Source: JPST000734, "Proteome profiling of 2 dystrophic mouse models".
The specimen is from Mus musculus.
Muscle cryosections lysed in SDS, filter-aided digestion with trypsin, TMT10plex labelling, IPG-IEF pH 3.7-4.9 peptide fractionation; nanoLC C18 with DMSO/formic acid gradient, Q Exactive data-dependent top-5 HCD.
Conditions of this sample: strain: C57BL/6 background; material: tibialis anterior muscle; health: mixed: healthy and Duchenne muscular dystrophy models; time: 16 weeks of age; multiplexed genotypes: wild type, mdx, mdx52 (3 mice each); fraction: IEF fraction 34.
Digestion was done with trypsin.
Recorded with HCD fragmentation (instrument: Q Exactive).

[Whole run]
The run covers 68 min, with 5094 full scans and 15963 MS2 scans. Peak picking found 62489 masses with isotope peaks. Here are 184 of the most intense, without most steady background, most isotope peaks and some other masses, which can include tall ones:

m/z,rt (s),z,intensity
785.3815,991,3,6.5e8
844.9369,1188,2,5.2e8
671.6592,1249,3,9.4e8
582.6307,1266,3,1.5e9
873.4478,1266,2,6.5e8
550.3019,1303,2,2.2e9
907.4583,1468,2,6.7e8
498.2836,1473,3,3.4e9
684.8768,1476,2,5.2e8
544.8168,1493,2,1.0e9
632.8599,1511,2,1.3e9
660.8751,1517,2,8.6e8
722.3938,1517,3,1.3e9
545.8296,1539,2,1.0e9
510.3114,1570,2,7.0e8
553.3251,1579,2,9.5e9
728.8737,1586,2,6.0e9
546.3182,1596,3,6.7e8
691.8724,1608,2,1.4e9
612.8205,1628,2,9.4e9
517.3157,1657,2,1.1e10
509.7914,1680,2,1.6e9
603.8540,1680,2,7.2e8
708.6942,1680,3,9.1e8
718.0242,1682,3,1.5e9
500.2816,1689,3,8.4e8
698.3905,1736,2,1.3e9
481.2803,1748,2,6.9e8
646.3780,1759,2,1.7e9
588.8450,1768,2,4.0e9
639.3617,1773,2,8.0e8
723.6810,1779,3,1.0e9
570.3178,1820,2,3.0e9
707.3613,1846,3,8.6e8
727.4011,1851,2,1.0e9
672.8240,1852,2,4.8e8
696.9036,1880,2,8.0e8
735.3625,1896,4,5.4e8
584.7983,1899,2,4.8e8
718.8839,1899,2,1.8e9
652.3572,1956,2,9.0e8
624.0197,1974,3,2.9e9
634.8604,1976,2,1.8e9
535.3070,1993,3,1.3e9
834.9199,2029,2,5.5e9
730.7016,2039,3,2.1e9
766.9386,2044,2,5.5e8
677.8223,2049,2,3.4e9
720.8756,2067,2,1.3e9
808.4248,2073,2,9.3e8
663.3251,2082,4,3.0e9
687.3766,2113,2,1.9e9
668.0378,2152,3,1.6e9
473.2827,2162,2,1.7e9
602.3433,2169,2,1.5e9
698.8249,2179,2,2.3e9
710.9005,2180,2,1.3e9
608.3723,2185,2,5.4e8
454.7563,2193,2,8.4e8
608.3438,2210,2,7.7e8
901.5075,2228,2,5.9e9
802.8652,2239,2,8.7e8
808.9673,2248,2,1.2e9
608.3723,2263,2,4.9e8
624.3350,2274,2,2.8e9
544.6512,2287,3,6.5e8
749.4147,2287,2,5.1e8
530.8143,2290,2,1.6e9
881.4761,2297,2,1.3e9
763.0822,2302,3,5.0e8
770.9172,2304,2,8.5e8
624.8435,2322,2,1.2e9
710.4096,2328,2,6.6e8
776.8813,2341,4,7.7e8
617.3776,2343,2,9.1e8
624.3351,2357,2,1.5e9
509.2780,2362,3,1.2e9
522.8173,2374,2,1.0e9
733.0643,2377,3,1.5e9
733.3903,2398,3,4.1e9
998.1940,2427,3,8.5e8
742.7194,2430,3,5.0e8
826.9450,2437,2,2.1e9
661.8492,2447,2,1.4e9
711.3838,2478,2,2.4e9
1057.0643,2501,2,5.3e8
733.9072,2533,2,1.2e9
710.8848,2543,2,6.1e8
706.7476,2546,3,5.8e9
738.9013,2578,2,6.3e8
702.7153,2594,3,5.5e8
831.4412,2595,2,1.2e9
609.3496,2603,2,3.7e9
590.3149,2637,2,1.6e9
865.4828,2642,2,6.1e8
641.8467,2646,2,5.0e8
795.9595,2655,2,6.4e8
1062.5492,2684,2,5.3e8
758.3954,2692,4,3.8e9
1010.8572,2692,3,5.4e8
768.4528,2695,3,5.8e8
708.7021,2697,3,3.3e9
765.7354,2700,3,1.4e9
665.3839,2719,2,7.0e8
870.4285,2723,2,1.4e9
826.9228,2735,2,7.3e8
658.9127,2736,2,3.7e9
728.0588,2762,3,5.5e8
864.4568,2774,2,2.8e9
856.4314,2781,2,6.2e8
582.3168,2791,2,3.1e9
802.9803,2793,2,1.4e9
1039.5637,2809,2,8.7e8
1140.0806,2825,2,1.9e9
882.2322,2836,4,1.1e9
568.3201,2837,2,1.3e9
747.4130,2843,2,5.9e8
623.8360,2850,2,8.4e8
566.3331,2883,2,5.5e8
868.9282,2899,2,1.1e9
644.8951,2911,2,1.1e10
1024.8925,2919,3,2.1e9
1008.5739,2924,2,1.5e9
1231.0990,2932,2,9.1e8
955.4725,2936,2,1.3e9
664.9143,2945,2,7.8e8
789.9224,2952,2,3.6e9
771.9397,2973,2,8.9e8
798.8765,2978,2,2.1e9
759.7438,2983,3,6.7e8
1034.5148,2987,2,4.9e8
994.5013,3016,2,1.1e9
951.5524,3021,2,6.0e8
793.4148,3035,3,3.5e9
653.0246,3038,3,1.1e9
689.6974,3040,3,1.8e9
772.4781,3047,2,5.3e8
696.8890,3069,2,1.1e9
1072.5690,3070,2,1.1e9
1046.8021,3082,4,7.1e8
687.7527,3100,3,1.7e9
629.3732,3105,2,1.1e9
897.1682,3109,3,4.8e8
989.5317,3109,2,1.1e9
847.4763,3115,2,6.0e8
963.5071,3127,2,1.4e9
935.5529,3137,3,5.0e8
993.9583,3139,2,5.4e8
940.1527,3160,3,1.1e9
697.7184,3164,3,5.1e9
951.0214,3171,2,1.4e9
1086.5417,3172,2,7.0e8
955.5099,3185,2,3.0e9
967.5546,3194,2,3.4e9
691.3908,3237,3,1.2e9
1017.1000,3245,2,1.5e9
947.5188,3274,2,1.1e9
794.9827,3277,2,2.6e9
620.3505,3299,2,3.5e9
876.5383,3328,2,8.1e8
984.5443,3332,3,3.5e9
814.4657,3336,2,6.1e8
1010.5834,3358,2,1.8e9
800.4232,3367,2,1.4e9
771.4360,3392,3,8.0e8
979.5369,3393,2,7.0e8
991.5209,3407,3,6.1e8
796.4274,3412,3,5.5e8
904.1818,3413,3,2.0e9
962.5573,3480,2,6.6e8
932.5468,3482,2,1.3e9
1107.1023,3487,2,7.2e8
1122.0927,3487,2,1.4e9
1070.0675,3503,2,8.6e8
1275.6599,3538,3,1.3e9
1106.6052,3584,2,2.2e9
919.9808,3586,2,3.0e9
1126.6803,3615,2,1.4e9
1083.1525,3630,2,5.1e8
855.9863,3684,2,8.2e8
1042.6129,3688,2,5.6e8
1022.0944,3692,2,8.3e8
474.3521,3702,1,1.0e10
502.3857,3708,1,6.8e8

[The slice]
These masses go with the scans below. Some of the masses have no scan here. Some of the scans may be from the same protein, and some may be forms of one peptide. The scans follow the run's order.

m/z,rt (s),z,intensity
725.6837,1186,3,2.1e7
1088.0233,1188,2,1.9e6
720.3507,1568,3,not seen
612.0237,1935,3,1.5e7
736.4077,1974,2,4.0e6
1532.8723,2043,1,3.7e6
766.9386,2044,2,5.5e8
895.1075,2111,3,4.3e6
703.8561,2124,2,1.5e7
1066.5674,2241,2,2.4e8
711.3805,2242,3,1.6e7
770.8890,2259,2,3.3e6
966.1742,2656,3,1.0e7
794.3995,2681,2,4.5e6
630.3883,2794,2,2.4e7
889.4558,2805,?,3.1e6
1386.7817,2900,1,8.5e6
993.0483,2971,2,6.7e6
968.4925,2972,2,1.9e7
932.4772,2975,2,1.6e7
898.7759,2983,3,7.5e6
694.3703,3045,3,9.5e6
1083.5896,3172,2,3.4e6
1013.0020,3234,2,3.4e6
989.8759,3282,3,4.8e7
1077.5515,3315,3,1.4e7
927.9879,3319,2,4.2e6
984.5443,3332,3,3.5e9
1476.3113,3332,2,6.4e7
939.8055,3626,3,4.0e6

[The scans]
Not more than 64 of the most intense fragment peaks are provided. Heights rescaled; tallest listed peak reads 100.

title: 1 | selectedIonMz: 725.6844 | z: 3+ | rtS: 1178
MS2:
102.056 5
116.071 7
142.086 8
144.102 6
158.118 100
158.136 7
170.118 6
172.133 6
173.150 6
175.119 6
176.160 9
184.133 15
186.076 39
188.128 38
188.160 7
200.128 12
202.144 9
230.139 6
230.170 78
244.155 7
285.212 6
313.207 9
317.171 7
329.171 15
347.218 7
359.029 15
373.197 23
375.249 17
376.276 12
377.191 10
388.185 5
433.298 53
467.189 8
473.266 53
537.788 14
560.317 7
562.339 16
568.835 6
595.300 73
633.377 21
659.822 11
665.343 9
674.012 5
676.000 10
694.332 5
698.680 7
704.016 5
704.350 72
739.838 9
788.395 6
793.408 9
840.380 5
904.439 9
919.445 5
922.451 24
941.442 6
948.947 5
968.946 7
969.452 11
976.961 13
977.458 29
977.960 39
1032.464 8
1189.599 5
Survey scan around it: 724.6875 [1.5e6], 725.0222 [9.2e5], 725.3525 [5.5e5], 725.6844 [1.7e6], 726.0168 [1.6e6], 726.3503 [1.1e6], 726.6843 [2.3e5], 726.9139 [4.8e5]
Annotated peaks:
m/z 230.170: cleaved tag
m/z 704.350: precursor-CH4SO^3
m/z 433.298: y2
m/z 922.451: y6
m/z 633.377: y4
m/z 562.339: y3
m/z 376.276: y1
m/z 793.408: y5
m/z 904.439: y6-H2O
m/z 102.056: immonium E
m/z 1189.599: b6-CH4SO
Best match: [TMT6plex]-M[Oxidation]C[Carbamidomethyl]K[TMT6plex]DEDEC[Carbamidomethyl]AEGK[TMT6plex]
Confidence: 0.90

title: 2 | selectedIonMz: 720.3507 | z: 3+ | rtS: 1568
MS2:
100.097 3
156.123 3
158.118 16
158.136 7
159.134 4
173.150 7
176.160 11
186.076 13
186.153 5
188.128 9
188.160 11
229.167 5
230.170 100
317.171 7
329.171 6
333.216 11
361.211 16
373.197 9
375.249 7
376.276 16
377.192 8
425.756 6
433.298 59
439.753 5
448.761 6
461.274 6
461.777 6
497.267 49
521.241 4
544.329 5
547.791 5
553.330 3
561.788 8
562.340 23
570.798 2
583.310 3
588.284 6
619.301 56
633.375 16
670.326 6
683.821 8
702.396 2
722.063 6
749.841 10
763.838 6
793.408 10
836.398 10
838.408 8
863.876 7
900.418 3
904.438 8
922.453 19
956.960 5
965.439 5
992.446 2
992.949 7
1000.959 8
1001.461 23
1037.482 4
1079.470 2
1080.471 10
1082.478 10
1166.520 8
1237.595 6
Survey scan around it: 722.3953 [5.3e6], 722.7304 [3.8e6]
Against scan 1, this peptide measures about 16.00 Da lighter. Recurring here: scan 1's y1, y2, y3, y4, y5 and y6.
Annotated peaks:
m/z 230.170: cleaved tag
m/z 433.298: y2
m/z 619.301: b6^2
m/z 497.267: b4^2
m/z 562.340: y3
m/z 922.453: y6
m/z 361.211: b1
m/z 633.375: y4
m/z 376.276: y1
m/z 333.216: a1
m/z 793.408: y5
m/z 561.788: b5^2
m/z 683.821: b7^2
m/z 904.438: y6-H2O
m/z 1166.520: y8
m/z 863.876: b10^2
m/z 763.838: b8^2
m/z 1237.595: b6
m/z 544.329: y3-H2O
m/z 439.753: b3^2
m/z 1037.482: y7
m/z 521.241: b2
Best match: [TMT6plex]-MC[Carbamidomethyl]K[TMT6plex]DEDEC[Carbamidomethyl]AEGK[TMT6plex]
Confidence: 0.99

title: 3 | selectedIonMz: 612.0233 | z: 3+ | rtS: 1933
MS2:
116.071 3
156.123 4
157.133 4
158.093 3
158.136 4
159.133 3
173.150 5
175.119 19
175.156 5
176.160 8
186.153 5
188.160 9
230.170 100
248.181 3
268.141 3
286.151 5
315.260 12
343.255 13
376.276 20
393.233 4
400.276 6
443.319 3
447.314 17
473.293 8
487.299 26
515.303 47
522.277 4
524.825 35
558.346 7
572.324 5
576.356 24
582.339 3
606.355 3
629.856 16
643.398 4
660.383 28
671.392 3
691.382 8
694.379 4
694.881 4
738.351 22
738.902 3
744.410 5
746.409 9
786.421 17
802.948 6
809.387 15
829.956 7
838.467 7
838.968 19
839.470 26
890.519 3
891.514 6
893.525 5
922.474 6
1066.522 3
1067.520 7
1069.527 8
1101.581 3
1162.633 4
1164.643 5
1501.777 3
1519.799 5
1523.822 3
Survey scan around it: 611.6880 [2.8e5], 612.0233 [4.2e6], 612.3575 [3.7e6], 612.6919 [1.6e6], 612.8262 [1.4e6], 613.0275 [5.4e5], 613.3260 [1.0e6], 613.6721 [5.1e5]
Annotated peaks:
m/z 230.170: cleaved tag
m/z 515.303: b3
m/z 524.825: y5^2
m/z 660.383: y8^2
m/z 576.356: y3
m/z 376.276: y1
m/z 786.421: b6
m/z 447.314: y2
m/z 629.856: b8^2
m/z 343.255: b1
m/z 315.260: a1
m/z 746.409: y10^2
m/z 691.382: y4
m/z 473.293: internal DK[TMT6plex]
m/z 558.346: y3-H2O
m/z 400.276: b2
m/z 572.324: b4
m/z 643.398: a5
m/z 694.881: b9^2 isotope
m/z 694.379: b9^2
m/z 671.392: b5
m/z 582.339: y6^2
Best match: [TMT6plex]-LGDGVDK[TMT6plex]DEAK[TMT6plex]
Confidence: 0.99
Apparently also in the isolation window: [TMT6plex]-YETDAIQR, 2+, precursor 612.83. Ions: y1 175.119, y4 487.299, b2 522.277, b4 738.351, b5 809.387, b6 922.474

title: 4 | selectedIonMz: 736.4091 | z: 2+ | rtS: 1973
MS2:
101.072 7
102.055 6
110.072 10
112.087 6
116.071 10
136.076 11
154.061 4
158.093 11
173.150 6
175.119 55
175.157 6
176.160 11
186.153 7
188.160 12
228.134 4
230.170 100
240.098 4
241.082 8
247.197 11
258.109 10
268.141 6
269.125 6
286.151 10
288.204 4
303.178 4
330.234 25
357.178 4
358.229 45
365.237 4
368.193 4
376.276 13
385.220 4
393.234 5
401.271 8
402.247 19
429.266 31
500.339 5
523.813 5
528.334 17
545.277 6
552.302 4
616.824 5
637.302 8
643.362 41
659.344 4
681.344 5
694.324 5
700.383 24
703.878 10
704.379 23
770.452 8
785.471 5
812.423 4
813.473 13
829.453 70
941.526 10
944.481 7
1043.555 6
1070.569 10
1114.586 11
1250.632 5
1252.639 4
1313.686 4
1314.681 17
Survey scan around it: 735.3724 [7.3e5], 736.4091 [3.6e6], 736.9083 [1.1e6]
Annotated peaks:
m/z 230.170: cleaved tag
m/z 829.453: y7
m/z 175.119: y1
m/z 358.229: b1
m/z 643.362: b4
m/z 429.266: b2
m/z 330.234: a1
m/z 700.383: b5
m/z 402.247: y3
m/z 528.334: b3
m/z 813.473: b6
m/z 158.093: y1-NH3
m/z 1114.586: y10
m/z 941.526: b7
m/z 258.109: internal QE
m/z 1070.569: b8
m/z 286.151: y2-NH3
m/z 401.271: a2
m/z 944.481: y8
m/z 101.072: immonium Q
m/z 1043.555: y9
m/z 112.087: immonium R-NH3
m/z 102.055: immonium E
m/z 500.339: a3
m/z 785.471: a6
m/z 303.178: y2
m/z 240.098: internal QE-H2O
m/z 385.220: y3-NH3
m/z 357.178: internal QEV
m/z 659.344: y5
m/z 228.134: internal VQ
m/z 812.423: y7-NH3
Best match: [TMT6plex]-QAVDGLQEVQR
Confidence: 0.99

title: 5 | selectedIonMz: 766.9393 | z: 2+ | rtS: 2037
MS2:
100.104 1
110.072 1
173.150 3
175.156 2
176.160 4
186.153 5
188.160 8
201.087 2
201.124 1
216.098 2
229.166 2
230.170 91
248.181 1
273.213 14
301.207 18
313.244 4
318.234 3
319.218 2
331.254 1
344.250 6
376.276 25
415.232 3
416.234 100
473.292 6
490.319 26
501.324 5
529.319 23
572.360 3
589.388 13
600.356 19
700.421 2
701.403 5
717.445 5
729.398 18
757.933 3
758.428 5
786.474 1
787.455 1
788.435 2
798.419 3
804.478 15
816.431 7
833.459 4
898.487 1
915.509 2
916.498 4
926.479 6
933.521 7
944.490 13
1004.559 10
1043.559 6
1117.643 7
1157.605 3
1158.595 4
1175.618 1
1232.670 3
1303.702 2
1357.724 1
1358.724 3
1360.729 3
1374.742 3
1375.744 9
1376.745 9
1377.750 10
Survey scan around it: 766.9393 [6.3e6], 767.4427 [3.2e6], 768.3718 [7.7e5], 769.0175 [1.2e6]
Annotated peaks:
m/z 416.234: b2
m/z 230.170: cleaved tag
m/z 490.319: y2
m/z 376.276: y1
m/z 529.319: b3
m/z 600.356: b4
m/z 301.207: b1
m/z 729.398: b5
m/z 804.478: y5
m/z 273.213: a1
m/z 944.490: b7
m/z 589.388: y3
m/z 1004.559: y7
m/z 1117.643: y8
m/z 816.431: b6
m/z 933.521: y6
m/z 473.292: y2-NH3
m/z 926.479: b7-H2O
m/z 1043.559: b8
m/z 758.428: precursor-NH3^2
m/z 501.324: a3
m/z 701.403: a5
m/z 717.445: y4
m/z 916.498: y6-NH3
m/z 1232.670: y9
m/z 1157.605: b9
m/z 572.360: y3-NH3
m/z 798.419: b6-H2O
m/z 757.933: precursor-H2O^2
m/z 788.435: a6
m/z 700.421: y4-NH3
m/z 216.098: internal SQ
m/z 201.087: internal AE
m/z 915.509: y6-H2O
m/z 787.455: y5-NH3
m/z 786.474: y5-H2O
Best match: [TMT6plex]-ADIAESQVNK[TMT6plex]
Confidence: 0.99

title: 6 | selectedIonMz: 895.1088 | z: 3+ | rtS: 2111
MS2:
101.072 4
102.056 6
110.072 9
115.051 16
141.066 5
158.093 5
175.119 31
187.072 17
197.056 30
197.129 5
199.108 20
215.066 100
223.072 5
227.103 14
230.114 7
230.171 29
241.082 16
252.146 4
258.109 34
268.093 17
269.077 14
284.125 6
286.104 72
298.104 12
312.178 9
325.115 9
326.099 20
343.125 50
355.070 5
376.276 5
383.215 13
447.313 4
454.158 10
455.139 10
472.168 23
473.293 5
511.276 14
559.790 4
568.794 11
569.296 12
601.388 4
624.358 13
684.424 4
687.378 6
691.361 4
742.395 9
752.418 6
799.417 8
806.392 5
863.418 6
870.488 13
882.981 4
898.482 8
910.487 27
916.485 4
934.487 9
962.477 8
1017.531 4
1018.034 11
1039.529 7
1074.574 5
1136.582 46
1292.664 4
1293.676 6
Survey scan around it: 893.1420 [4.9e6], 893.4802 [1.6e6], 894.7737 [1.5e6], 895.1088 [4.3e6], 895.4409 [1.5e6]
Annotated peaks:
m/z 1136.582: y10
m/z 258.109: internal AGE
m/z 175.119: y1
m/z 230.171: cleaved tag
m/z 910.487: y8
m/z 511.276: y4
m/z 383.215: y3
m/z 624.358: y5
m/z 569.296: y10^2 isotope
m/z 568.794: y10^2
m/z 312.178: y2
m/z 110.072: immonium H
m/z 1039.529: y9
m/z 102.056: immonium E
m/z 284.125: internal PEG
m/z 752.418: y6
m/z 1293.676: y12 isotope
m/z 158.093: y1-NH3
m/z 1292.664: y12
m/z 101.072: immonium Q
m/z 559.790: y10-H2O^2
Best match: [TMT6plex]-NAGEIGEM[Oxidation]K[Succinyl]DGVPEGTQLQAHR with an M+1 precursor
Confidence: 0.40
Runners-up: other 0.60

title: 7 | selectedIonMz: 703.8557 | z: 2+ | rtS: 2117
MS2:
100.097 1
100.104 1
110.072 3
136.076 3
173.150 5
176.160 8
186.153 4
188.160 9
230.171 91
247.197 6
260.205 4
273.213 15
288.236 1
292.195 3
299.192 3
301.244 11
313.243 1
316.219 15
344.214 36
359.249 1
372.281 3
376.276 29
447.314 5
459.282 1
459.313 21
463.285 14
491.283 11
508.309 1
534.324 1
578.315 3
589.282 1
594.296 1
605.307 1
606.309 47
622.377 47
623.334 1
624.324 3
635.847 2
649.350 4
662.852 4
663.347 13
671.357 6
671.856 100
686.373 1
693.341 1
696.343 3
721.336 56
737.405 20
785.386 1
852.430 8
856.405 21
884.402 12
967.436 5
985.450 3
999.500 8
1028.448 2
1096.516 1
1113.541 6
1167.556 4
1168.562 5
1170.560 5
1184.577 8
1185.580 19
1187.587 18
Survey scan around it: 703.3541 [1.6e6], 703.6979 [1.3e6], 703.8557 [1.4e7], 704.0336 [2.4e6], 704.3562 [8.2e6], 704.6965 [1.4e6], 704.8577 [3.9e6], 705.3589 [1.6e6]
Annotated peaks:
m/z 671.856: precursor-CH4SO^2
m/z 230.171: cleaved tag
m/z 721.336: b4
m/z 606.309: b3
m/z 622.377: y3-CH4SO
m/z 344.214: b1
m/z 376.276: y1
m/z 856.405: a5
m/z 459.313: y2-CH4SO
m/z 737.405: y4-CH4SO
m/z 316.219: a1
m/z 463.285: a2
m/z 884.402: b5
m/z 491.283: b2
m/z 852.430: y5-CH4SO
m/z 999.500: y6-CH4SO
m/z 967.436: b6-CH4SO
m/z 578.315: a3
m/z 136.076: immonium Y
m/z 686.373: y3
m/z 693.341: a4
m/z 589.282: b3-NH3
m/z 359.249: y1-NH3
Best match: [TMT6plex]-NFDDYM[Oxidation]K[TMT6plex]
Confidence: 0.99

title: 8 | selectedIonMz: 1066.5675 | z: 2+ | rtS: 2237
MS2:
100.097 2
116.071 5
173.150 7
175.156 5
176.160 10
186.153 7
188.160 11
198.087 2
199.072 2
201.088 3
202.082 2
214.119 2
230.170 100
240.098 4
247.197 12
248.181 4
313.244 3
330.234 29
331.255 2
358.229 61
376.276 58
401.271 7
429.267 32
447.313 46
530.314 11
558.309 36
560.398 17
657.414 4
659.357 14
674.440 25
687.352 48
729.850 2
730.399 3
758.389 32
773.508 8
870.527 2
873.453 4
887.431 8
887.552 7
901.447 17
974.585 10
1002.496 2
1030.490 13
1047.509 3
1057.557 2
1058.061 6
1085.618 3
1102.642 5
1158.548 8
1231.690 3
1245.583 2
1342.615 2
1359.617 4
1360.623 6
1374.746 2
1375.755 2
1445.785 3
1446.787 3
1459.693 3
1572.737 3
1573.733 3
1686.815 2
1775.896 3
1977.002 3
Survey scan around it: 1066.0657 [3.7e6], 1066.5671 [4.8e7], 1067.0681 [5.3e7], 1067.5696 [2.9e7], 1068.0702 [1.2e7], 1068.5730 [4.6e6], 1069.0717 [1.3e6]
Annotated peaks:
m/z 230.170: cleaved tag
m/z 358.229: b1
m/z 376.276: y1
m/z 687.352: b4
m/z 447.313: y2
m/z 558.309: b3
m/z 758.389: b5
m/z 429.267: b2
m/z 330.234: a1
m/z 674.440: y4
m/z 560.398: y3
m/z 901.447: b6
m/z 659.357: a4
m/z 1030.490: b7
m/z 530.314: a3
m/z 974.585: y7
m/z 773.508: y5
m/z 1158.548: b8
m/z 401.271: a2
m/z 887.552: y6
m/z 1058.061: precursor-NH3^2
m/z 1360.623: b10 isotope
m/z 1102.642: y8
m/z 873.453: a6
m/z 1359.617: b10
m/z 657.414: y4-NH3
m/z 1573.733: b12 isotope
m/z 1085.618: y8-NH3
m/z 730.399: a5
m/z 1446.787: y11 isotope
m/z 1572.737: b12
m/z 201.088: internal AE
m/z 1231.690: y9
m/z 1445.785: y11
m/z 1375.755: y10 isotope
m/z 202.082: internal SN
m/z 1057.557: precursor-H2O^2
m/z 1374.746: y10
m/z 1002.496: a7
m/z 214.119: internal NV
m/z 870.527: y6-NH3
m/z 1245.583: b9
Best match: [TMT6plex]-QAEEAE[Methyl]EQSNVNLAK[TMT6plex]
Confidence: 0.85
Runners-up: other 0.15

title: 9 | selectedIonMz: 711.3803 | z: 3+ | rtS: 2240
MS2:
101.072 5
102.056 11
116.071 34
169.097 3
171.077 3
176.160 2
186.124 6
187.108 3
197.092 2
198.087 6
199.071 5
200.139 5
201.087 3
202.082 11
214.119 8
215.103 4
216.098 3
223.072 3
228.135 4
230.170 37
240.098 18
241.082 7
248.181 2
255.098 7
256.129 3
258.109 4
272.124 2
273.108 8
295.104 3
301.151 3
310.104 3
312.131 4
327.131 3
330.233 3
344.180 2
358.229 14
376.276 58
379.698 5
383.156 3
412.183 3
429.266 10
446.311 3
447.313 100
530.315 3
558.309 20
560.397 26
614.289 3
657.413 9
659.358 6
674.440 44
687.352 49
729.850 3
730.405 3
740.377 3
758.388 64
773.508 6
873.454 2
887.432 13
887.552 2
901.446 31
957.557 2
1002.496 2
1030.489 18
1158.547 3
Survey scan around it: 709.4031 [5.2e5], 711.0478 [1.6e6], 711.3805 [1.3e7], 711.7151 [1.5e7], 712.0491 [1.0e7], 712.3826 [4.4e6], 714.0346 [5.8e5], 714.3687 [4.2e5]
Annotated peaks:
m/z 447.313: y2
m/z 758.388: b5
m/z 376.276: y1
m/z 687.352: b4
m/z 674.440: y4
m/z 230.170: cleaved tag
m/z 901.446: b6
m/z 560.397: y3
m/z 558.309: b3
m/z 240.098: internal EQ-H2O
m/z 1030.489: b7
m/z 358.229: b1
m/z 202.082: internal SN
m/z 102.056: immonium E
m/z 429.266: b2
m/z 657.413: y4-NH3
m/z 273.108: internal E[Methyl]E
m/z 214.119: internal NV
m/z 255.098: internal E[Methyl]E-H2O
m/z 773.508: y5
m/z 186.124: internal NV-CO
m/z 659.358: a4
m/z 198.087: internal QS-H2O
m/z 101.072: immonium Q
m/z 200.139: internal NL-CO
m/z 258.109: internal EQ
m/z 215.103: internal AE[Methyl]
m/z 228.135: internal NL
m/z 216.098: internal QS
m/z 301.151: internal SNV
m/z 740.377: b5-H2O
m/z 530.315: a3
m/z 201.087: internal AE
m/z 330.233: a1
m/z 1158.547: b8
m/z 187.108: internal AE[Methyl]-CO
m/z 887.552: y6
m/z 873.454: a6
m/z 957.557: y7-NH3
m/z 197.092: internal AE[Methyl]-H2O
m/z 1002.496: a7
Best match: [TMT6plex]-QAEEAE[Methyl]EQSNVNLAK[TMT6plex]
Confidence: 0.45
Runners-up: [TMT6plex]-QAEEAEE[Methyl]QSNVNLAK[TMT6plex] 0.45
Same sequence; the site is what is uncertain.

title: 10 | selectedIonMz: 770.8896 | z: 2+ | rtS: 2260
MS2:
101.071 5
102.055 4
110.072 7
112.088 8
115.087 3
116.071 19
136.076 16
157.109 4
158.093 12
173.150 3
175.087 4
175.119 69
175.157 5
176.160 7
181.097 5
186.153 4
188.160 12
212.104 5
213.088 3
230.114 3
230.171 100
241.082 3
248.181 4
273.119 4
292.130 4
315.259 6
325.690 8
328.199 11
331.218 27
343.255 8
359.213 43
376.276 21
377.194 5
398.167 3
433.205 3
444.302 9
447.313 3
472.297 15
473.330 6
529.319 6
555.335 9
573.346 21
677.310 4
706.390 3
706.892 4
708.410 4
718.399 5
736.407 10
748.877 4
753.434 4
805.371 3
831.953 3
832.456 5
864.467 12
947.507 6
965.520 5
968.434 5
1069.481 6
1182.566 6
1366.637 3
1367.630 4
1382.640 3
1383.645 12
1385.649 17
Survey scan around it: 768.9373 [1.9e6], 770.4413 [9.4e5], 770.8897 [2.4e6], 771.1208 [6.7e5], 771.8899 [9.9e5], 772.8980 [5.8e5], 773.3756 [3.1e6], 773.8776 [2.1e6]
Annotated peaks:
m/z 230.171: cleaved tag
m/z 175.119: y1
m/z 359.213: b1
m/z 331.218: a1
m/z 573.346: b3
m/z 136.076: immonium Y
m/z 472.297: b2
m/z 158.093: y1-NH3
m/z 864.467: b5
m/z 736.407: b4
m/z 444.302: a2
m/z 555.335: b3-H2O
m/z 112.088: immonium R-NH3
m/z 1069.481: y8
m/z 1182.566: y9
m/z 947.507: b6-H2O
m/z 965.520: b6
m/z 212.104: internal QT-H2O
m/z 101.071: immonium Q
m/z 718.399: b4-H2O
m/z 968.434: y7
m/z 292.130: internal YQ
m/z 157.109: y1-H2O
m/z 677.310: y5
m/z 102.055: immonium E
m/z 708.410: a4
m/z 273.119: y2-NH3
m/z 433.205: y3
m/z 230.114: internal QT
m/z 805.371: y6
Best match: [TMT6plex]-ELTYQTE[Methyl]E[Methyl]DR
Confidence: 0.90

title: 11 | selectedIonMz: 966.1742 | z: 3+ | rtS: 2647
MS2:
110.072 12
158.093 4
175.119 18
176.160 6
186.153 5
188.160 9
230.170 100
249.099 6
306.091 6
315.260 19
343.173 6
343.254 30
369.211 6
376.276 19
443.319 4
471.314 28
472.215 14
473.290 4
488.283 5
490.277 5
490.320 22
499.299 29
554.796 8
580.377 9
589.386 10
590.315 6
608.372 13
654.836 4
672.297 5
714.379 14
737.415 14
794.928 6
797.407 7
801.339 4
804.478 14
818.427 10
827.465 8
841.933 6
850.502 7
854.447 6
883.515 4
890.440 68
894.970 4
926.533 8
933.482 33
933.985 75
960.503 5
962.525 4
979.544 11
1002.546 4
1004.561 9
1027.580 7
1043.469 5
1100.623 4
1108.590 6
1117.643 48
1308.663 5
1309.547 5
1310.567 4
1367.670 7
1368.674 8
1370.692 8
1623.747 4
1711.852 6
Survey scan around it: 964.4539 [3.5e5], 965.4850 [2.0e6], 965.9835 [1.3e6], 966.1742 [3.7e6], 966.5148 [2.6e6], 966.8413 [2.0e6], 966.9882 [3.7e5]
Annotated peaks:
m/z 230.170: cleaved tag
m/z 890.440: b13^2
m/z 1117.643: y8
m/z 343.254: b1
m/z 471.314: b2
m/z 490.320: y2
m/z 376.276: y1
m/z 315.260: a1
m/z 737.415: b4
m/z 472.215: internal ERAD
m/z 804.478: y5
m/z 608.372: b3
m/z 110.072: immonium H
m/z 979.544: b6
m/z 589.386: y3
m/z 1004.561: y7
m/z 580.377: a3
m/z 554.796: b7^2
m/z 850.502: b5
m/z 797.407: b11^2
m/z 794.928: y12^2
m/z 1108.590: b7
m/z 343.173: internal RAD
m/z 590.315: b8^2
m/z 369.211: b4^2
m/z 1308.663: b9
m/z 960.503: precursor-NH3^3
m/z 490.277: b6^2
m/z 473.290: y2-NH3
m/z 894.970: y14^2
m/z 654.836: b9^2
m/z 443.319: a2
m/z 1100.623: y8-NH3
Best match: [TMT6plex]-IQHELEEAEERADIAESQVNK[TMT6plex]
Confidence: 0.50
Runners-up: [TMT6plex]-LQHELEEAEERADIAESQVNK[TMT6plex] 0.50
The I/L forms fit the peaks equally well.

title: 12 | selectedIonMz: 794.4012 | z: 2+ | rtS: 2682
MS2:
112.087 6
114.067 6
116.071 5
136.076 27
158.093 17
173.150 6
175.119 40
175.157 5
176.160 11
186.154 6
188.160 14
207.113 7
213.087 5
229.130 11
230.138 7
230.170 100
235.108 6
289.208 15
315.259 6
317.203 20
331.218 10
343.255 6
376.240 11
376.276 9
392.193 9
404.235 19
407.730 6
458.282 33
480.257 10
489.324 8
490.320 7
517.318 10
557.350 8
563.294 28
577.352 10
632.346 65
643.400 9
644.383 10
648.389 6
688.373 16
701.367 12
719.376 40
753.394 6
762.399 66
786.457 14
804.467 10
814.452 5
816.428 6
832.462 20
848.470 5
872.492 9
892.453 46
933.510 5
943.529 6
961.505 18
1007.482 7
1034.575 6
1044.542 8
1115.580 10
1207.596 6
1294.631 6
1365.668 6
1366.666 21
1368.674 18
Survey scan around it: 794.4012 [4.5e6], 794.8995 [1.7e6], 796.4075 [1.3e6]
Annotated peaks:
m/z 230.170: cleaved tag
m/z 762.399: precursor-CH4SO^2
m/z 632.346: b4
m/z 892.453: y8-CH4SO
m/z 719.376: b5
m/z 175.119: y1
m/z 563.294: y5-CH4SO
m/z 136.076: immonium Y
m/z 832.462: b6
m/z 317.203: b1
m/z 404.235: b2
m/z 961.505: b7
m/z 158.093: y1-NH3
m/z 289.208: a1
m/z 701.367: b5-H2O
m/z 229.130: y2-NH3
m/z 376.240: a2
m/z 804.467: a6
m/z 517.318: b3
m/z 1115.580: b9-CH4SO
m/z 480.257: y4
m/z 392.193: y3-NH3
m/z 489.324: a3
m/z 1044.542: b8-CH4SO
m/z 1007.482: y9-CH4SO
m/z 1207.596: y11-CH4SO
m/z 112.087: immonium R-NH3
m/z 814.452: b6-H2O
m/z 933.510: a7
Best match: [TMT6plex]-SSLDSIEM[Oxidation]AYAR
Confidence: 0.99

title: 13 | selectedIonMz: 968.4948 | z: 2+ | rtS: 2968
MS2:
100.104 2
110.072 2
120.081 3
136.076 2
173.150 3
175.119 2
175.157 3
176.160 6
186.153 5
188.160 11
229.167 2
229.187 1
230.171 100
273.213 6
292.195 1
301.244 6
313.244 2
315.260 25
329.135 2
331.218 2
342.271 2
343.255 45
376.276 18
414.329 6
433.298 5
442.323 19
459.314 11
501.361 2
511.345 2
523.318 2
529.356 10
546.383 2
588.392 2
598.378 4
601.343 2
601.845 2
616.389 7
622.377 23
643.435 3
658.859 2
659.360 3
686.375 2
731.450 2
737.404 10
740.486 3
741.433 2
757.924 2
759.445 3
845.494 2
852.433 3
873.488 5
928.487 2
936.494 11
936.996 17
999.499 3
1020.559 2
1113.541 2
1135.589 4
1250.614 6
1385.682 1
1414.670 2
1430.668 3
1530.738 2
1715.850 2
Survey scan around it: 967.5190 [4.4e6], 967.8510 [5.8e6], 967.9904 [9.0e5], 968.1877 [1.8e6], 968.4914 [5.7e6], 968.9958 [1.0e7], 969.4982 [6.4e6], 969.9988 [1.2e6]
Compared with scan 7, the neutral mass is about 529.28 Da heavier. Shared peaks include scan 7's y1 and y3. Shifted by that mass: scan 7's b1 to 873.488 (b6 here), b2 to 1020.559 (b7 here), b3 to 1135.589 (b8 here), b4 to 1250.614 (b9 here).
Annotated peaks:
m/z 230.171: cleaved tag
m/z 343.255: b1
m/z 315.260: a1
m/z 622.377: y3-CH4SO
m/z 442.323: b2
m/z 376.276: y1
m/z 936.996: precursor-CH4SO^2 isotope
m/z 459.314: y2-CH4SO
m/z 936.494: precursor-CH4SO^2
m/z 737.404: y4-CH4SO
m/z 529.356: b3
m/z 616.389: b4
m/z 414.329: a2
m/z 1250.614: b9
m/z 873.488: b6
m/z 1135.589: b8
m/z 598.378: b4-H2O
m/z 759.445: b5
m/z 852.433: y5-CH4SO
m/z 1430.668: y10-CH4SO
m/z 120.081: immonium F
m/z 999.499: y6-CH4SO
m/z 1020.559: b7
m/z 511.345: b3-H2O
m/z 136.076: immonium Y
m/z 588.392: a4
m/z 741.433: b5-H2O
m/z 845.494: a6
m/z 501.361: a3
m/z 731.450: a5
m/z 1113.541: y7-CH4SO
m/z 686.375: y3
Best match: [TMT6plex]-LVSSE[Methyl]NFDDYM[Oxidation]K[TMT6plex]
Confidence: 0.90

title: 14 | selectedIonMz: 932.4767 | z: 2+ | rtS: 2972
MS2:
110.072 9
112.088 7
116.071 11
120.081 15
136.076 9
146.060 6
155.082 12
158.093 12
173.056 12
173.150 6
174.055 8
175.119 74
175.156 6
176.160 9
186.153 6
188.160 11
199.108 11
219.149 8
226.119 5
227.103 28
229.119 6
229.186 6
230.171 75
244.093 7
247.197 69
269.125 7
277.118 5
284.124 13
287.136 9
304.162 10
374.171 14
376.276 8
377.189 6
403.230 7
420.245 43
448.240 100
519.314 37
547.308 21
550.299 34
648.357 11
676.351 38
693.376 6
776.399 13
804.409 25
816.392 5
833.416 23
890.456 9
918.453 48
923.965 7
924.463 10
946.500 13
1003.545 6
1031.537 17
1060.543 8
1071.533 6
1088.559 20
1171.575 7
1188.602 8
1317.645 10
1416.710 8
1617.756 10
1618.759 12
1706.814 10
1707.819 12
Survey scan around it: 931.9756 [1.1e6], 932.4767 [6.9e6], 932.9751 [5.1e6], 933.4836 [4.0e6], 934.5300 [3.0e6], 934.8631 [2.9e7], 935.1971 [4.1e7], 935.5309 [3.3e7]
Annotated peaks:
m/z 448.240: b1
m/z 230.171: cleaved tag
m/z 175.119: y1
m/z 918.453: b5
m/z 420.245: a1
m/z 676.351: b3
m/z 519.314: a2
m/z 550.299: y4
m/z 227.103: internal PE
m/z 804.409: b4
m/z 833.416: y7
m/z 547.308: b2
m/z 1088.559: b7
m/z 1031.537: b6
m/z 120.081: immonium F
m/z 374.171: internal PEF
m/z 946.500: y8
m/z 776.399: y6
m/z 284.124: internal GPE
m/z 155.082: internal GP
m/z 158.093: y1-NH3
m/z 648.357: a3
m/z 199.108: internal PE-CO
m/z 1317.645: y11
m/z 924.463: precursor-NH3^2 isotope
m/z 304.162: y2
m/z 287.136: y2-NH3
m/z 890.456: a5
m/z 1060.543: y9
m/z 1416.710: y12
m/z 1188.602: y10
m/z 923.965: precursor-NH3^2
m/z 112.088: immonium R-NH3
m/z 1171.575: y10-NH3
m/z 403.230: y3
m/z 1003.545: a6
m/z 1071.533: b7-NH3
m/z 229.119: internal VE
m/z 816.392: y7-NH3
m/z 277.118: internal EF
Best match: [TMT6plex]-W[Dioxidation]VEQNLGPEFVER
Confidence: 0.90

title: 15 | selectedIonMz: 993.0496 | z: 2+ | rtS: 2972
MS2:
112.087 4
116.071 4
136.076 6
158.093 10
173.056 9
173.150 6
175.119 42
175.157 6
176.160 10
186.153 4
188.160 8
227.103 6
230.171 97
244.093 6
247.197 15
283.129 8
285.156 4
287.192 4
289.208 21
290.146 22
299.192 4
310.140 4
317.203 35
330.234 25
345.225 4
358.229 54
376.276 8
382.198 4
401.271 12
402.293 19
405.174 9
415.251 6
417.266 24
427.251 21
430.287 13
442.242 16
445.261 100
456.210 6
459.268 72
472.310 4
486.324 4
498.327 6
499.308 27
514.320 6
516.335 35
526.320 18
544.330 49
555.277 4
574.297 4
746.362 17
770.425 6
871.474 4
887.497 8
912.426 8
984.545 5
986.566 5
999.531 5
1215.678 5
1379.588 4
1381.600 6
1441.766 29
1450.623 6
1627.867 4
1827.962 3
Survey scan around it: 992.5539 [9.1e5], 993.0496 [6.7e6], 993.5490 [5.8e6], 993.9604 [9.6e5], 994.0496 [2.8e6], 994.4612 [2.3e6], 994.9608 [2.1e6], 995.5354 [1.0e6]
Annotated peaks:
m/z 445.261: b2
m/z 230.171: cleaved tag
m/z 459.268: y4
m/z 358.229: b1
m/z 544.330: b3
m/z 175.119: y1
m/z 516.335: a3
m/z 1441.766: y13
m/z 330.234: a1
m/z 417.266: a2
m/z 427.251: b2-H2O
m/z 526.320: b3-H2O
m/z 442.242: y4-NH3
m/z 158.093: y1-NH3
m/z 887.497: y8
m/z 456.210: internal PETQ
m/z 227.103: internal PE
m/z 770.425: b5
m/z 986.566: y9
m/z 999.531: b7
m/z 1215.678: y11
m/z 574.297: y5
m/z 555.277: internal PETQV
m/z 1627.867: y15
m/z 345.225: y3
m/z 871.474: b6
m/z 112.087: immonium R-NH3
m/z 285.156: internal NGL
Best match: [TMT6plex]-QSVPETQVSILDNGLR
Confidence: 0.99

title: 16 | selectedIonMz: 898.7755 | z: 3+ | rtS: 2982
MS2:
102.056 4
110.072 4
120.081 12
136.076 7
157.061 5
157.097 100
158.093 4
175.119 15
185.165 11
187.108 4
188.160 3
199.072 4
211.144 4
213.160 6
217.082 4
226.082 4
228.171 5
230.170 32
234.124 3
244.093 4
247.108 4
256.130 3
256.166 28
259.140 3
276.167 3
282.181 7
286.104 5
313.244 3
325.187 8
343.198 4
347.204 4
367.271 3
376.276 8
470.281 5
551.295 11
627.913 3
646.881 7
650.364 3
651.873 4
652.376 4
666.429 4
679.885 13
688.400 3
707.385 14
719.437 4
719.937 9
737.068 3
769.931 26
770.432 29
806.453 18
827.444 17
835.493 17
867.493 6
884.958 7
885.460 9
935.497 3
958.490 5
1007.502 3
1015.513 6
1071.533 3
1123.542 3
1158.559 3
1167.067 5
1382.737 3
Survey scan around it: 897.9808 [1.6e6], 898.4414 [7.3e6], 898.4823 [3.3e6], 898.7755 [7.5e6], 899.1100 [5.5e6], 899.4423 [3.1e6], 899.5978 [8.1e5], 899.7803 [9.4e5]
Annotated peaks:
m/z 230.170: cleaved tag
m/z 806.453: y8
m/z 175.119: y1
m/z 707.385: y7
m/z 120.081: immonium F
m/z 551.295: y5
m/z 136.076: immonium Y
m/z 158.093: y1-NH3
m/z 102.056: immonium E
m/z 347.204: y3
m/z 259.140: y2-NH3
m/z 935.497: y9
m/z 276.167: y2
m/z 650.364: y6
Best match: [TMT6plex]-LVSSENFDDYMK[Succinyl]EVGVGFATR with an M+1 precursor
Confidence: 0.40
Runners-up: other 0.60

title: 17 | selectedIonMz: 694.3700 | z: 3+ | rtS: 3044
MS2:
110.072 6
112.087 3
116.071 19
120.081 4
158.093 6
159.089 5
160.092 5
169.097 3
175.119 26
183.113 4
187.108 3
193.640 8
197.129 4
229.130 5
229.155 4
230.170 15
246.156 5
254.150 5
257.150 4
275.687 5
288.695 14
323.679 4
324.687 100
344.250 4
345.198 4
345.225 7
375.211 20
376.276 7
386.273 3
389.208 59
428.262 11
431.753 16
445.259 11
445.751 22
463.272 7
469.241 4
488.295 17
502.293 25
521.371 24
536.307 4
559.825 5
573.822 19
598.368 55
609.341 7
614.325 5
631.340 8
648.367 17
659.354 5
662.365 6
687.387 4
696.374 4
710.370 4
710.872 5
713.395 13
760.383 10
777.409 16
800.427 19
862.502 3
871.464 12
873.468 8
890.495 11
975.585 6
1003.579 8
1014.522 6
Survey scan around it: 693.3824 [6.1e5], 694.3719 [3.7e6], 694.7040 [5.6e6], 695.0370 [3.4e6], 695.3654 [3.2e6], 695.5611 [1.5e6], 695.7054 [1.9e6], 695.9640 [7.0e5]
Annotated peaks:
m/z 324.687: b3^2
m/z 389.208: b4^2
m/z 598.368: y6-CH4SO
m/z 175.119: y1
m/z 502.293: b6^2
m/z 445.751: b5^2
m/z 573.822: b7^2
m/z 800.427: y8-CH4SO
m/z 648.367: b3
m/z 777.409: b4
m/z 230.170: cleaved tag
m/z 713.395: y7-CH4SO
m/z 871.464: y9-CH4SO
m/z 890.495: b5
m/z 428.262: y4-CH4SO
m/z 760.383: b4-NH3
m/z 873.468: b5-NH3
m/z 1003.579: b6
m/z 631.340: b3-NH3
m/z 193.640: b1^2
m/z 345.225: y3
m/z 609.341: b8^2
m/z 662.365: y6
m/z 158.093: y1-NH3
m/z 975.585: a6
m/z 1014.522: y10-CH4SO
m/z 246.156: y2
m/z 229.130: y2-NH3
m/z 710.872: b10^2 isotope
m/z 120.081: immonium F
m/z 710.370: b10^2
m/z 229.155: internal LE[Methyl]-CO
m/z 257.150: internal LE[Methyl]
m/z 112.087: immonium R-NH3
m/z 386.273: b1
m/z 862.502: a5
Best match: [TMT6plex]-RFDEILE[Methyl]ASDGIM[Oxidation]VAR
Confidence: 0.85
Runners-up: other 0.15

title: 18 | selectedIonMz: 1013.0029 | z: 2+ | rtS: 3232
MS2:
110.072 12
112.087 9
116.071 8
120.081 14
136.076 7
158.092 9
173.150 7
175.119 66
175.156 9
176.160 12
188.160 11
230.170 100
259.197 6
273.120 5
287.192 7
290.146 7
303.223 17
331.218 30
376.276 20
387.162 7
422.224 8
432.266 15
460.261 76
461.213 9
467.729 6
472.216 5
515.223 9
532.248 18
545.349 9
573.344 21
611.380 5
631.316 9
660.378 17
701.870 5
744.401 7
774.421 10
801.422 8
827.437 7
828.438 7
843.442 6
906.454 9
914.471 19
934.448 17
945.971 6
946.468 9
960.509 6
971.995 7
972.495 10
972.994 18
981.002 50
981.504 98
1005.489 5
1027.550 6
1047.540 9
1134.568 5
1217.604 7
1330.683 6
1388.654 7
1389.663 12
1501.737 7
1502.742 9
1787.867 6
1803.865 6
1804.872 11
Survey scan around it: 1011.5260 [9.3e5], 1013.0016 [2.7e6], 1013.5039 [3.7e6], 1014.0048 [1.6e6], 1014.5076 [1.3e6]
Annotated peaks:
m/z 230.170: cleaved tag
m/z 981.504: precursor-CH4SO^2 isotope
m/z 460.261: b2
m/z 175.119: y1
m/z 981.002: precursor-CH4SO^2
m/z 331.218: b1
m/z 573.344: b3
m/z 914.471: y9-CH4SO
m/z 532.248: y5
m/z 660.378: b4
m/z 934.448: b6
m/z 303.223: a1
m/z 432.266: a2
m/z 774.421: b5
m/z 515.223: y5-NH3
m/z 158.092: y1-NH3
m/z 906.454: a6
m/z 545.349: a3
m/z 1502.742: y14-CH4SO isotope
m/z 1047.540: b7
m/z 112.087: immonium R-NH3
m/z 461.213: y4
m/z 631.316: y6
m/z 290.146: y2
m/z 1501.737: y14-CH4SO
m/z 744.401: y7
m/z 828.438: y8-CH4SO isotope
m/z 1388.654: y13-CH4SO
m/z 387.162: y3-NH3
m/z 1217.604: b9-CH4SO
m/z 827.437: y8-CH4SO
m/z 1027.550: y10-CH4SO
m/z 1330.683: b10-CH4SO
m/z 273.120: y2-NH3
m/z 1134.568: b8
Best match: [TMT6plex]-TELSNC[Carbamidomethyl]ISM[Oxidation]LVAGNDR
Confidence: 0.99

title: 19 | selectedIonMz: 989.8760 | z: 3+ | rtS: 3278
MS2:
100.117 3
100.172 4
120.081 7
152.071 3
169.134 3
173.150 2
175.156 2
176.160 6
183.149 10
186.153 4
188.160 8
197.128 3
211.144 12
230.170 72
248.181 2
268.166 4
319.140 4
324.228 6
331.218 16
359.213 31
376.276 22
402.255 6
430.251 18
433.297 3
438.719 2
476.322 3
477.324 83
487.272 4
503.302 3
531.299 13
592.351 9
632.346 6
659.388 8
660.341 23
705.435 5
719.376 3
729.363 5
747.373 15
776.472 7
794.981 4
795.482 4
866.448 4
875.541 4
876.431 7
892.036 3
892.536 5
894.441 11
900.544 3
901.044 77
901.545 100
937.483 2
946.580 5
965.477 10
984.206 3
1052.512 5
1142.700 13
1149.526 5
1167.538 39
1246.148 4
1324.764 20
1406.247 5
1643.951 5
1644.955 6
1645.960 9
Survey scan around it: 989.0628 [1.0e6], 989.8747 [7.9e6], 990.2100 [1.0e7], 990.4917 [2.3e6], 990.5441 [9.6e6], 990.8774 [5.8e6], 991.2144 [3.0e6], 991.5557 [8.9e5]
Annotated peaks:
m/z 901.545: y14^2 isotope
m/z 477.324: y2
m/z 901.044: y14^2
m/z 230.170: cleaved tag
m/z 1167.538: b9
m/z 359.213: b1
m/z 660.341: b4
m/z 376.276: y1
m/z 430.251: b2
m/z 331.218: a1
m/z 747.373: b5
m/z 531.299: b3
m/z 1142.700: y9
m/z 894.441: b6
m/z 965.477: b7
m/z 592.351: y3
m/z 659.388: internal P[Oxidation]ILYR
m/z 776.472: y5
m/z 876.431: b6-H2O
m/z 120.081: immonium F
m/z 402.255: a2
m/z 632.346: a4
m/z 705.435: y4
m/z 892.536: y14-NH3^2
m/z 1149.526: b9-H2O
m/z 729.363: b5-H2O
m/z 946.580: y7
m/z 1052.512: b8
m/z 866.448: a6
m/z 268.166: internal PVA
m/z 875.541: y6
m/z 1246.148: b21^2
m/z 169.134: internal PV-CO
m/z 197.128: internal PV
m/z 892.036: y14-H2O^2
m/z 503.302: a3
m/z 719.376: a5
m/z 984.206: precursor-NH3^3
m/z 937.483: a7
Best match: [TMT6plex]-EATESFASDP[Oxidation]ILYRPVAVALDTK[TMT6plex]
Confidence: 0.70
Runners-up: other 0.30

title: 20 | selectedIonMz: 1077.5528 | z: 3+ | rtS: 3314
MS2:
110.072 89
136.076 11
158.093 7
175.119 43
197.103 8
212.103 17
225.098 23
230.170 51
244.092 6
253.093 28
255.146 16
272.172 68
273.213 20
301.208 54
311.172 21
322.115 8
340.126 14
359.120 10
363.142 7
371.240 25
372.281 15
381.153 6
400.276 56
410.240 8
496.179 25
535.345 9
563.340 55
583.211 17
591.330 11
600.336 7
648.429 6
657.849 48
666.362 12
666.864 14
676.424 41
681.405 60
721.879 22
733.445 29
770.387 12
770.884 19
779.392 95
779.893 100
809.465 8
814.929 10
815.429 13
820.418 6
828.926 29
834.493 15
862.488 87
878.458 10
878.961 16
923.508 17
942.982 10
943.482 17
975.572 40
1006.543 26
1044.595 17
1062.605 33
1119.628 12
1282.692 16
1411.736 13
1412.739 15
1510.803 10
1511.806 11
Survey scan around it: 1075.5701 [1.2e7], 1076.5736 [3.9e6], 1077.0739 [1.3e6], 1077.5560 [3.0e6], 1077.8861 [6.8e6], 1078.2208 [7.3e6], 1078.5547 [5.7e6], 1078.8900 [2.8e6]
Annotated peaks:
m/z 779.893: b12^2 isotope
m/z 779.392: b12^2
m/z 110.072: immonium H
m/z 862.488: b6
m/z 272.172: y2
m/z 681.405: y6
m/z 400.276: b2
m/z 563.340: b3
m/z 301.208: b1
m/z 230.170: cleaved tag
m/z 657.849: b10^2
m/z 175.119: y1
m/z 676.424: b4
m/z 975.572: b7
m/z 1062.605: b8
m/z 733.445: b5
m/z 828.926: b13^2
m/z 253.093: internal HD
m/z 1006.543: y9-CH4SO
m/z 371.240: y3
m/z 496.179: internal HDQD
m/z 225.098: internal SH
m/z 721.879: b11^2
m/z 311.172: internal PNV
m/z 273.213: a1
m/z 770.884: b12-NH3^2
m/z 943.482: b15^2 isotope
m/z 1044.595: b8-H2O
m/z 923.508: y8
m/z 212.103: internal PN
m/z 255.146: y2-NH3
m/z 878.961: b14^2 isotope
m/z 1282.692: y11-CH4SO
m/z 1412.739: y12-CH4SO isotope
m/z 372.281: a2
m/z 834.493: a6
m/z 340.126: internal SHD
m/z 1411.736: y12-CH4SO
m/z 770.387: b12-H2O^2
m/z 1119.628: y10-CH4SO
m/z 591.330: b9-H2O^2
m/z 1511.806: y13-CH4SO isotope
m/z 136.076: immonium Y
m/z 878.458: b14^2
m/z 942.982: b15^2
m/z 359.120: internal DQD
m/z 1510.803: y13-CH4SO
m/z 535.345: a3
m/z 809.465: y7
m/z 410.240: internal PNVV
m/z 197.103: internal SH-CO
m/z 322.115: internal SHD-H2O
m/z 600.336: b9^2
m/z 158.093: y1-NH3
m/z 648.429: a4
m/z 820.418: b13-NH3^2
m/z 244.092: internal DQ
m/z 381.153: internal HDQ
Best match: [TMT6plex]-AVYLGELSHDQDVVEYIM[Oxidation]NQPNVVPR
Confidence: 0.99

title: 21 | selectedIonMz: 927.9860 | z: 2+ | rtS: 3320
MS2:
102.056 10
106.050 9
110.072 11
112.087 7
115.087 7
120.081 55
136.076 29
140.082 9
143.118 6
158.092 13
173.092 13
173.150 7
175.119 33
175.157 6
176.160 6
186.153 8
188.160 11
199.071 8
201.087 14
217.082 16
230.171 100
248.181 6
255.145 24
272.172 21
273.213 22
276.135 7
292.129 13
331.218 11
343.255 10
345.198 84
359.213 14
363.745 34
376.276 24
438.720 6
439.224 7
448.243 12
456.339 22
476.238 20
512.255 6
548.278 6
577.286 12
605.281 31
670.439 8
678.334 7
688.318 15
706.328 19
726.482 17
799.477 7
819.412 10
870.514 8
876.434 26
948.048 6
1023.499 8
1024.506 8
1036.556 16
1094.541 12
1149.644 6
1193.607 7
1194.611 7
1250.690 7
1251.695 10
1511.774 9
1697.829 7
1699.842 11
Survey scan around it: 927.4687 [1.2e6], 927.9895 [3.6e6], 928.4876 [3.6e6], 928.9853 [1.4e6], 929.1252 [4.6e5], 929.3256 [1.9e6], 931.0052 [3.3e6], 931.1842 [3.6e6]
Annotated peaks:
m/z 230.171: cleaved tag
m/z 345.198: b1
m/z 120.081: immonium F
m/z 175.119: y1
m/z 605.281: b3
m/z 136.076: immonium Y
m/z 876.434: b6
m/z 255.145: y2-NH3
m/z 272.172: y2
m/z 476.238: b2
m/z 706.328: b4
m/z 1036.556: y9
m/z 688.318: b4-H2O
m/z 292.129: internal YQ
m/z 158.092: y1-NH3
m/z 1094.541: b8
m/z 577.286: a3
m/z 448.243: a2
m/z 819.412: b5
m/z 1251.695: y11 isotope
m/z 102.056: immonium E
m/z 1024.506: b7 isotope
m/z 1023.499: b7
m/z 1194.611: b9 isotope
m/z 1193.607: b9
m/z 1250.690: y11
m/z 112.087: immonium R-NH3
m/z 678.334: a4
m/z 276.135: internal GFA
m/z 1149.644: y10
Best match: [TMT6plex]-DMETIGFAVYQVPR
Confidence: 0.99

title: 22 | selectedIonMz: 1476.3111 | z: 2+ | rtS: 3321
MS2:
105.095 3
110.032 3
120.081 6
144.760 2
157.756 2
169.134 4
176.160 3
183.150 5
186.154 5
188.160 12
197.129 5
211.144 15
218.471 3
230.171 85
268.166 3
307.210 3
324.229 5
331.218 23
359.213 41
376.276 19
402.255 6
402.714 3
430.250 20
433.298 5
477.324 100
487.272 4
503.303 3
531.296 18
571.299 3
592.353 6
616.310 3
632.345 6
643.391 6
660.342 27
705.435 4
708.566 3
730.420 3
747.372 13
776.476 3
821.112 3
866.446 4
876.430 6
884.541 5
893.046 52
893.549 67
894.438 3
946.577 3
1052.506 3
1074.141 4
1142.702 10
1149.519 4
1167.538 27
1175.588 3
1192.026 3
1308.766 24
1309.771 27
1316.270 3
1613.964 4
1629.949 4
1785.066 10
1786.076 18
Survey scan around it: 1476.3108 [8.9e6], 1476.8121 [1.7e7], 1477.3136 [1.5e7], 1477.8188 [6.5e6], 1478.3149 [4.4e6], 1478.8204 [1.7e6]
Annotated peaks:
m/z 477.324: y2
m/z 230.171: cleaved tag
m/z 893.549: y14^2 isotope
m/z 893.046: y14^2
m/z 359.213: b1
m/z 660.342: b4
m/z 1167.538: b9
m/z 331.218: a1
m/z 430.250: b2
m/z 376.276: y1
m/z 531.296: b3
m/z 211.144: internal PI
m/z 747.372: b5
m/z 1142.702: y9
m/z 120.081: immonium F
m/z 592.353: y3
m/z 402.255: a2
m/z 632.345: a4
m/z 876.430: b6-H2O
m/z 643.391: internal PILYR
m/z 197.129: internal PV
m/z 324.229: internal PIL
m/z 183.150: internal PI-CO
m/z 884.541: y14-NH3^2
m/z 705.435: y4
m/z 1149.519: b9-H2O
m/z 169.134: internal PV-CO
m/z 866.446: a6
m/z 776.476: y5
m/z 268.166: internal PVA
m/z 1052.506: b8
m/z 503.303: a3
m/z 894.438: b6
m/z 946.577: y7
Best match: [TMT6plex]-EATESFASDPILYRPVAVALDTK[TMT6plex]
Confidence: 0.99

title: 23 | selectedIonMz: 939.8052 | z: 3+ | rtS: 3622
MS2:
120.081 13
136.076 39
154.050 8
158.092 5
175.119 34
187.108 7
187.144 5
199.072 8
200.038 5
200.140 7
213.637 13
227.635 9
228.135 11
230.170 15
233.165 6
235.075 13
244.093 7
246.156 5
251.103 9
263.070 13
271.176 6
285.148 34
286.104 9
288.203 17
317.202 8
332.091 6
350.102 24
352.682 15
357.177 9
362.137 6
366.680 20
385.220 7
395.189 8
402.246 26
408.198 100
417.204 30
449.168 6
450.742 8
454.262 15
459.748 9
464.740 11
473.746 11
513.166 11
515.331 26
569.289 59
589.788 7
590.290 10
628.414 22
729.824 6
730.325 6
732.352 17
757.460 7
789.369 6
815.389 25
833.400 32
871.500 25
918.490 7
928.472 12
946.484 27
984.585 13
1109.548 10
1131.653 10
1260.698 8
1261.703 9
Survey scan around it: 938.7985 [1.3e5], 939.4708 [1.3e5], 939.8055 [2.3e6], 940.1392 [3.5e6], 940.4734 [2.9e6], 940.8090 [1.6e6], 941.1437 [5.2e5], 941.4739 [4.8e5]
Annotated peaks:
m/z 408.198: b5-H2O^2
m/z 569.289: b3
m/z 136.076: immonium Y
m/z 285.148: b3^2
m/z 175.119: y1
m/z 833.400: b5
m/z 417.204: b5^2
m/z 946.484: b6
m/z 402.246: y3
m/z 515.331: y4
m/z 871.500: y7
m/z 815.389: b5-H2O
m/z 350.102: internal SM[Oxidation]D
m/z 628.414: y5
m/z 366.680: b4^2
m/z 732.352: b4
m/z 288.203: y2
m/z 230.170: cleaved tag
m/z 454.262: b2
m/z 120.081: immonium F
m/z 984.585: y8
m/z 263.070: internal M[Oxidation]D
m/z 235.075: internal SM[Oxidation]
m/z 928.472: b6-H2O
m/z 513.166: internal YSM[Oxidation]D
m/z 473.746: b6^2
m/z 228.135: internal IN
m/z 464.740: b6-H2O^2
m/z 1131.653: y9
m/z 1109.548: b7
m/z 590.290: b8-H2O^2 isotope
m/z 251.103: internal YS
m/z 357.177: internal INE
m/z 227.635: b2^2
m/z 1261.703: y10 isotope
m/z 317.202: b1
m/z 1260.698: y10
m/z 918.490: a6
m/z 385.220: y3-NH3
m/z 757.460: y6
m/z 244.093: internal NE
m/z 589.788: b8-H2O^2
m/z 200.140: internal IN-CO
m/z 730.325: b10^2 isotope
m/z 271.176: y2-NH3
m/z 449.168: internal SM[Oxidation]DV
m/z 729.824: b10^2
m/z 362.137: internal M[Oxidation]DV
m/z 332.091: internal SM[Oxidation]D-H2O
m/z 158.092: y1-NH3
Best match: [TMT6plex]-SHDYTIYSM[Oxidation]DVEFINEILNIR
Confidence: 0.99

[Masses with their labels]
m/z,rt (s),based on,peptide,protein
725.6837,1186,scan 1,[TMT6plex]-M[Oxidation]C[Carbamidomethyl]K[TMT6plex]DEDEC[Carbamidomethyl]AEGK[TMT6plex],Fbn1
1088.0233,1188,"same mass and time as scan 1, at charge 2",[TMT6plex]-M[Oxidation]C[Carbamidomethyl]K[TMT6plex]DEDEC[Carbamidomethyl]AEGK[TMT6plex],Fbn1
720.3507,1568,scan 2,[TMT6plex]-MC[Carbamidomethyl]K[TMT6plex]DEDEC[Carbamidomethyl]AEGK[TMT6plex],Fbn1
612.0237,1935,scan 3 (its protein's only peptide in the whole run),[TMT6plex]-LGDGVDK[TMT6plex]DEAK[TMT6plex],Coa7 (rests on one peptide)
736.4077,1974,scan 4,[TMT6plex]-QAVDGLQEVQR,Adss1
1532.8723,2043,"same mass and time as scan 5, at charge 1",[TMT6plex]-ADIAESQVNK[TMT6plex],Myh1 (or a close relative)
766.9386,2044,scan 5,[TMT6plex]-ADIAESQVNK[TMT6plex],Myh1 (or a close relative)
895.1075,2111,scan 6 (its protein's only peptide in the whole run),[TMT6plex]-NAGEIGEM[Oxidation]K[Succinyl]DGVPEGTQLQAHR with an M+1 precursor (only a guess),"a variant or close relative of Ybx3, if the peptide is right (rests on one peptide)"
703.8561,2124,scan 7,[TMT6plex]-NFDDYM[Oxidation]K[TMT6plex],Fabp4 (or a close relative)
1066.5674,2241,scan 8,[TMT6plex]-QAEEAE[Methyl]EQSNVNLAK[TMT6plex],Myh1 (or a close relative)
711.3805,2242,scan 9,[TMT6plex]-QAEEAE[Methyl]EQSNVNLAK[TMT6plex] (site uncertain),Myh1 (or a close relative)
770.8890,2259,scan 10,[TMT6plex]-ELTYQTE[Methyl]E[Methyl]DR,Myh1 (or a close relative)
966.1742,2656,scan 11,[TMT6plex]-IQHELEEAEERADIAESQVNK[TMT6plex] (I or L uncertain),Myh1 (or a close relative)
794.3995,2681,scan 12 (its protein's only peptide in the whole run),[TMT6plex]-SSLDSIEM[Oxidation]AYAR,Nup93 (rests on one peptide)
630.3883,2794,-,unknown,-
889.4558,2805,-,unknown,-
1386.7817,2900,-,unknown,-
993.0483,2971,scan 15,[TMT6plex]-QSVPETQVSILDNGLR,Uqcrc1
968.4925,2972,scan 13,[TMT6plex]-LVSSE[Methyl]NFDDYM[Oxidation]K[TMT6plex],Fabp4
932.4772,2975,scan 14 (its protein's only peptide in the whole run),[TMT6plex]-W[Dioxidation]VEQNLGPEFVER,Nt5c (rests on one peptide)
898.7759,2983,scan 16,[TMT6plex]-LVSSENFDDYMK[Succinyl]EVGVGFATR with an M+1 precursor (only a guess),"Fabp4, if the peptide is right"
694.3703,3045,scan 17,[TMT6plex]-RFDEILE[Methyl]ASDGIM[Oxidation]VAR,Pkm
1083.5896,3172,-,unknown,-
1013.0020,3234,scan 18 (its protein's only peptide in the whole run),[TMT6plex]-TELSNC[Carbamidomethyl]ISM[Oxidation]LVAGNDR,Trim63 (rests on one peptide)
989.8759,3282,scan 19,[TMT6plex]-EATESFASDP[Oxidation]ILYRPVAVALDTK[TMT6plex] (uncertain),"Pkm, if the peptide is right"
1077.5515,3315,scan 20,[TMT6plex]-AVYLGELSHDQDVVEYIM[Oxidation]NQPNVVPR,Uggt1
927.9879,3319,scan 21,[TMT6plex]-DMETIGFAVYQVPR,Capn1
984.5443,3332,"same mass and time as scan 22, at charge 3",[TMT6plex]-EATESFASDPILYRPVAVALDTK[TMT6plex],Pkm
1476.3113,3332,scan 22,[TMT6plex]-EATESFASDPILYRPVAVALDTK[TMT6plex],Pkm
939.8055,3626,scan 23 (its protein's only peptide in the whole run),[TMT6plex]-SHDYTIYSM[Oxidation]DVEFINEILNIR,Uncharacterized protein (Q3UM69) (rests on one peptide)

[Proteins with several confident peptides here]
- Scans 5, 8, 9, 10 and 11: 4 peptides of Myosin-1 (Myh1, Q5SX40). These scans cover residues 1856-1865, 1888-1902 and 1906-1926 of its 1942 residues. Each could also come from a close relative.
- Scans 7 and 13: 2 peptides of Fatty acid-binding protein, adipocyte (Fabp4, P04117). These scans cover residues 11-22 of its 132 residues. 1 of the peptides could also come from a close relative. Scan 16 may belong here too.
- Scans 17 and 22: 2 peptides of Pyruvate kinase PKM (Pkm, P52480). These scans cover residues 93-115 and 279-294 of its 531 residues. Scan 19 may belong here too.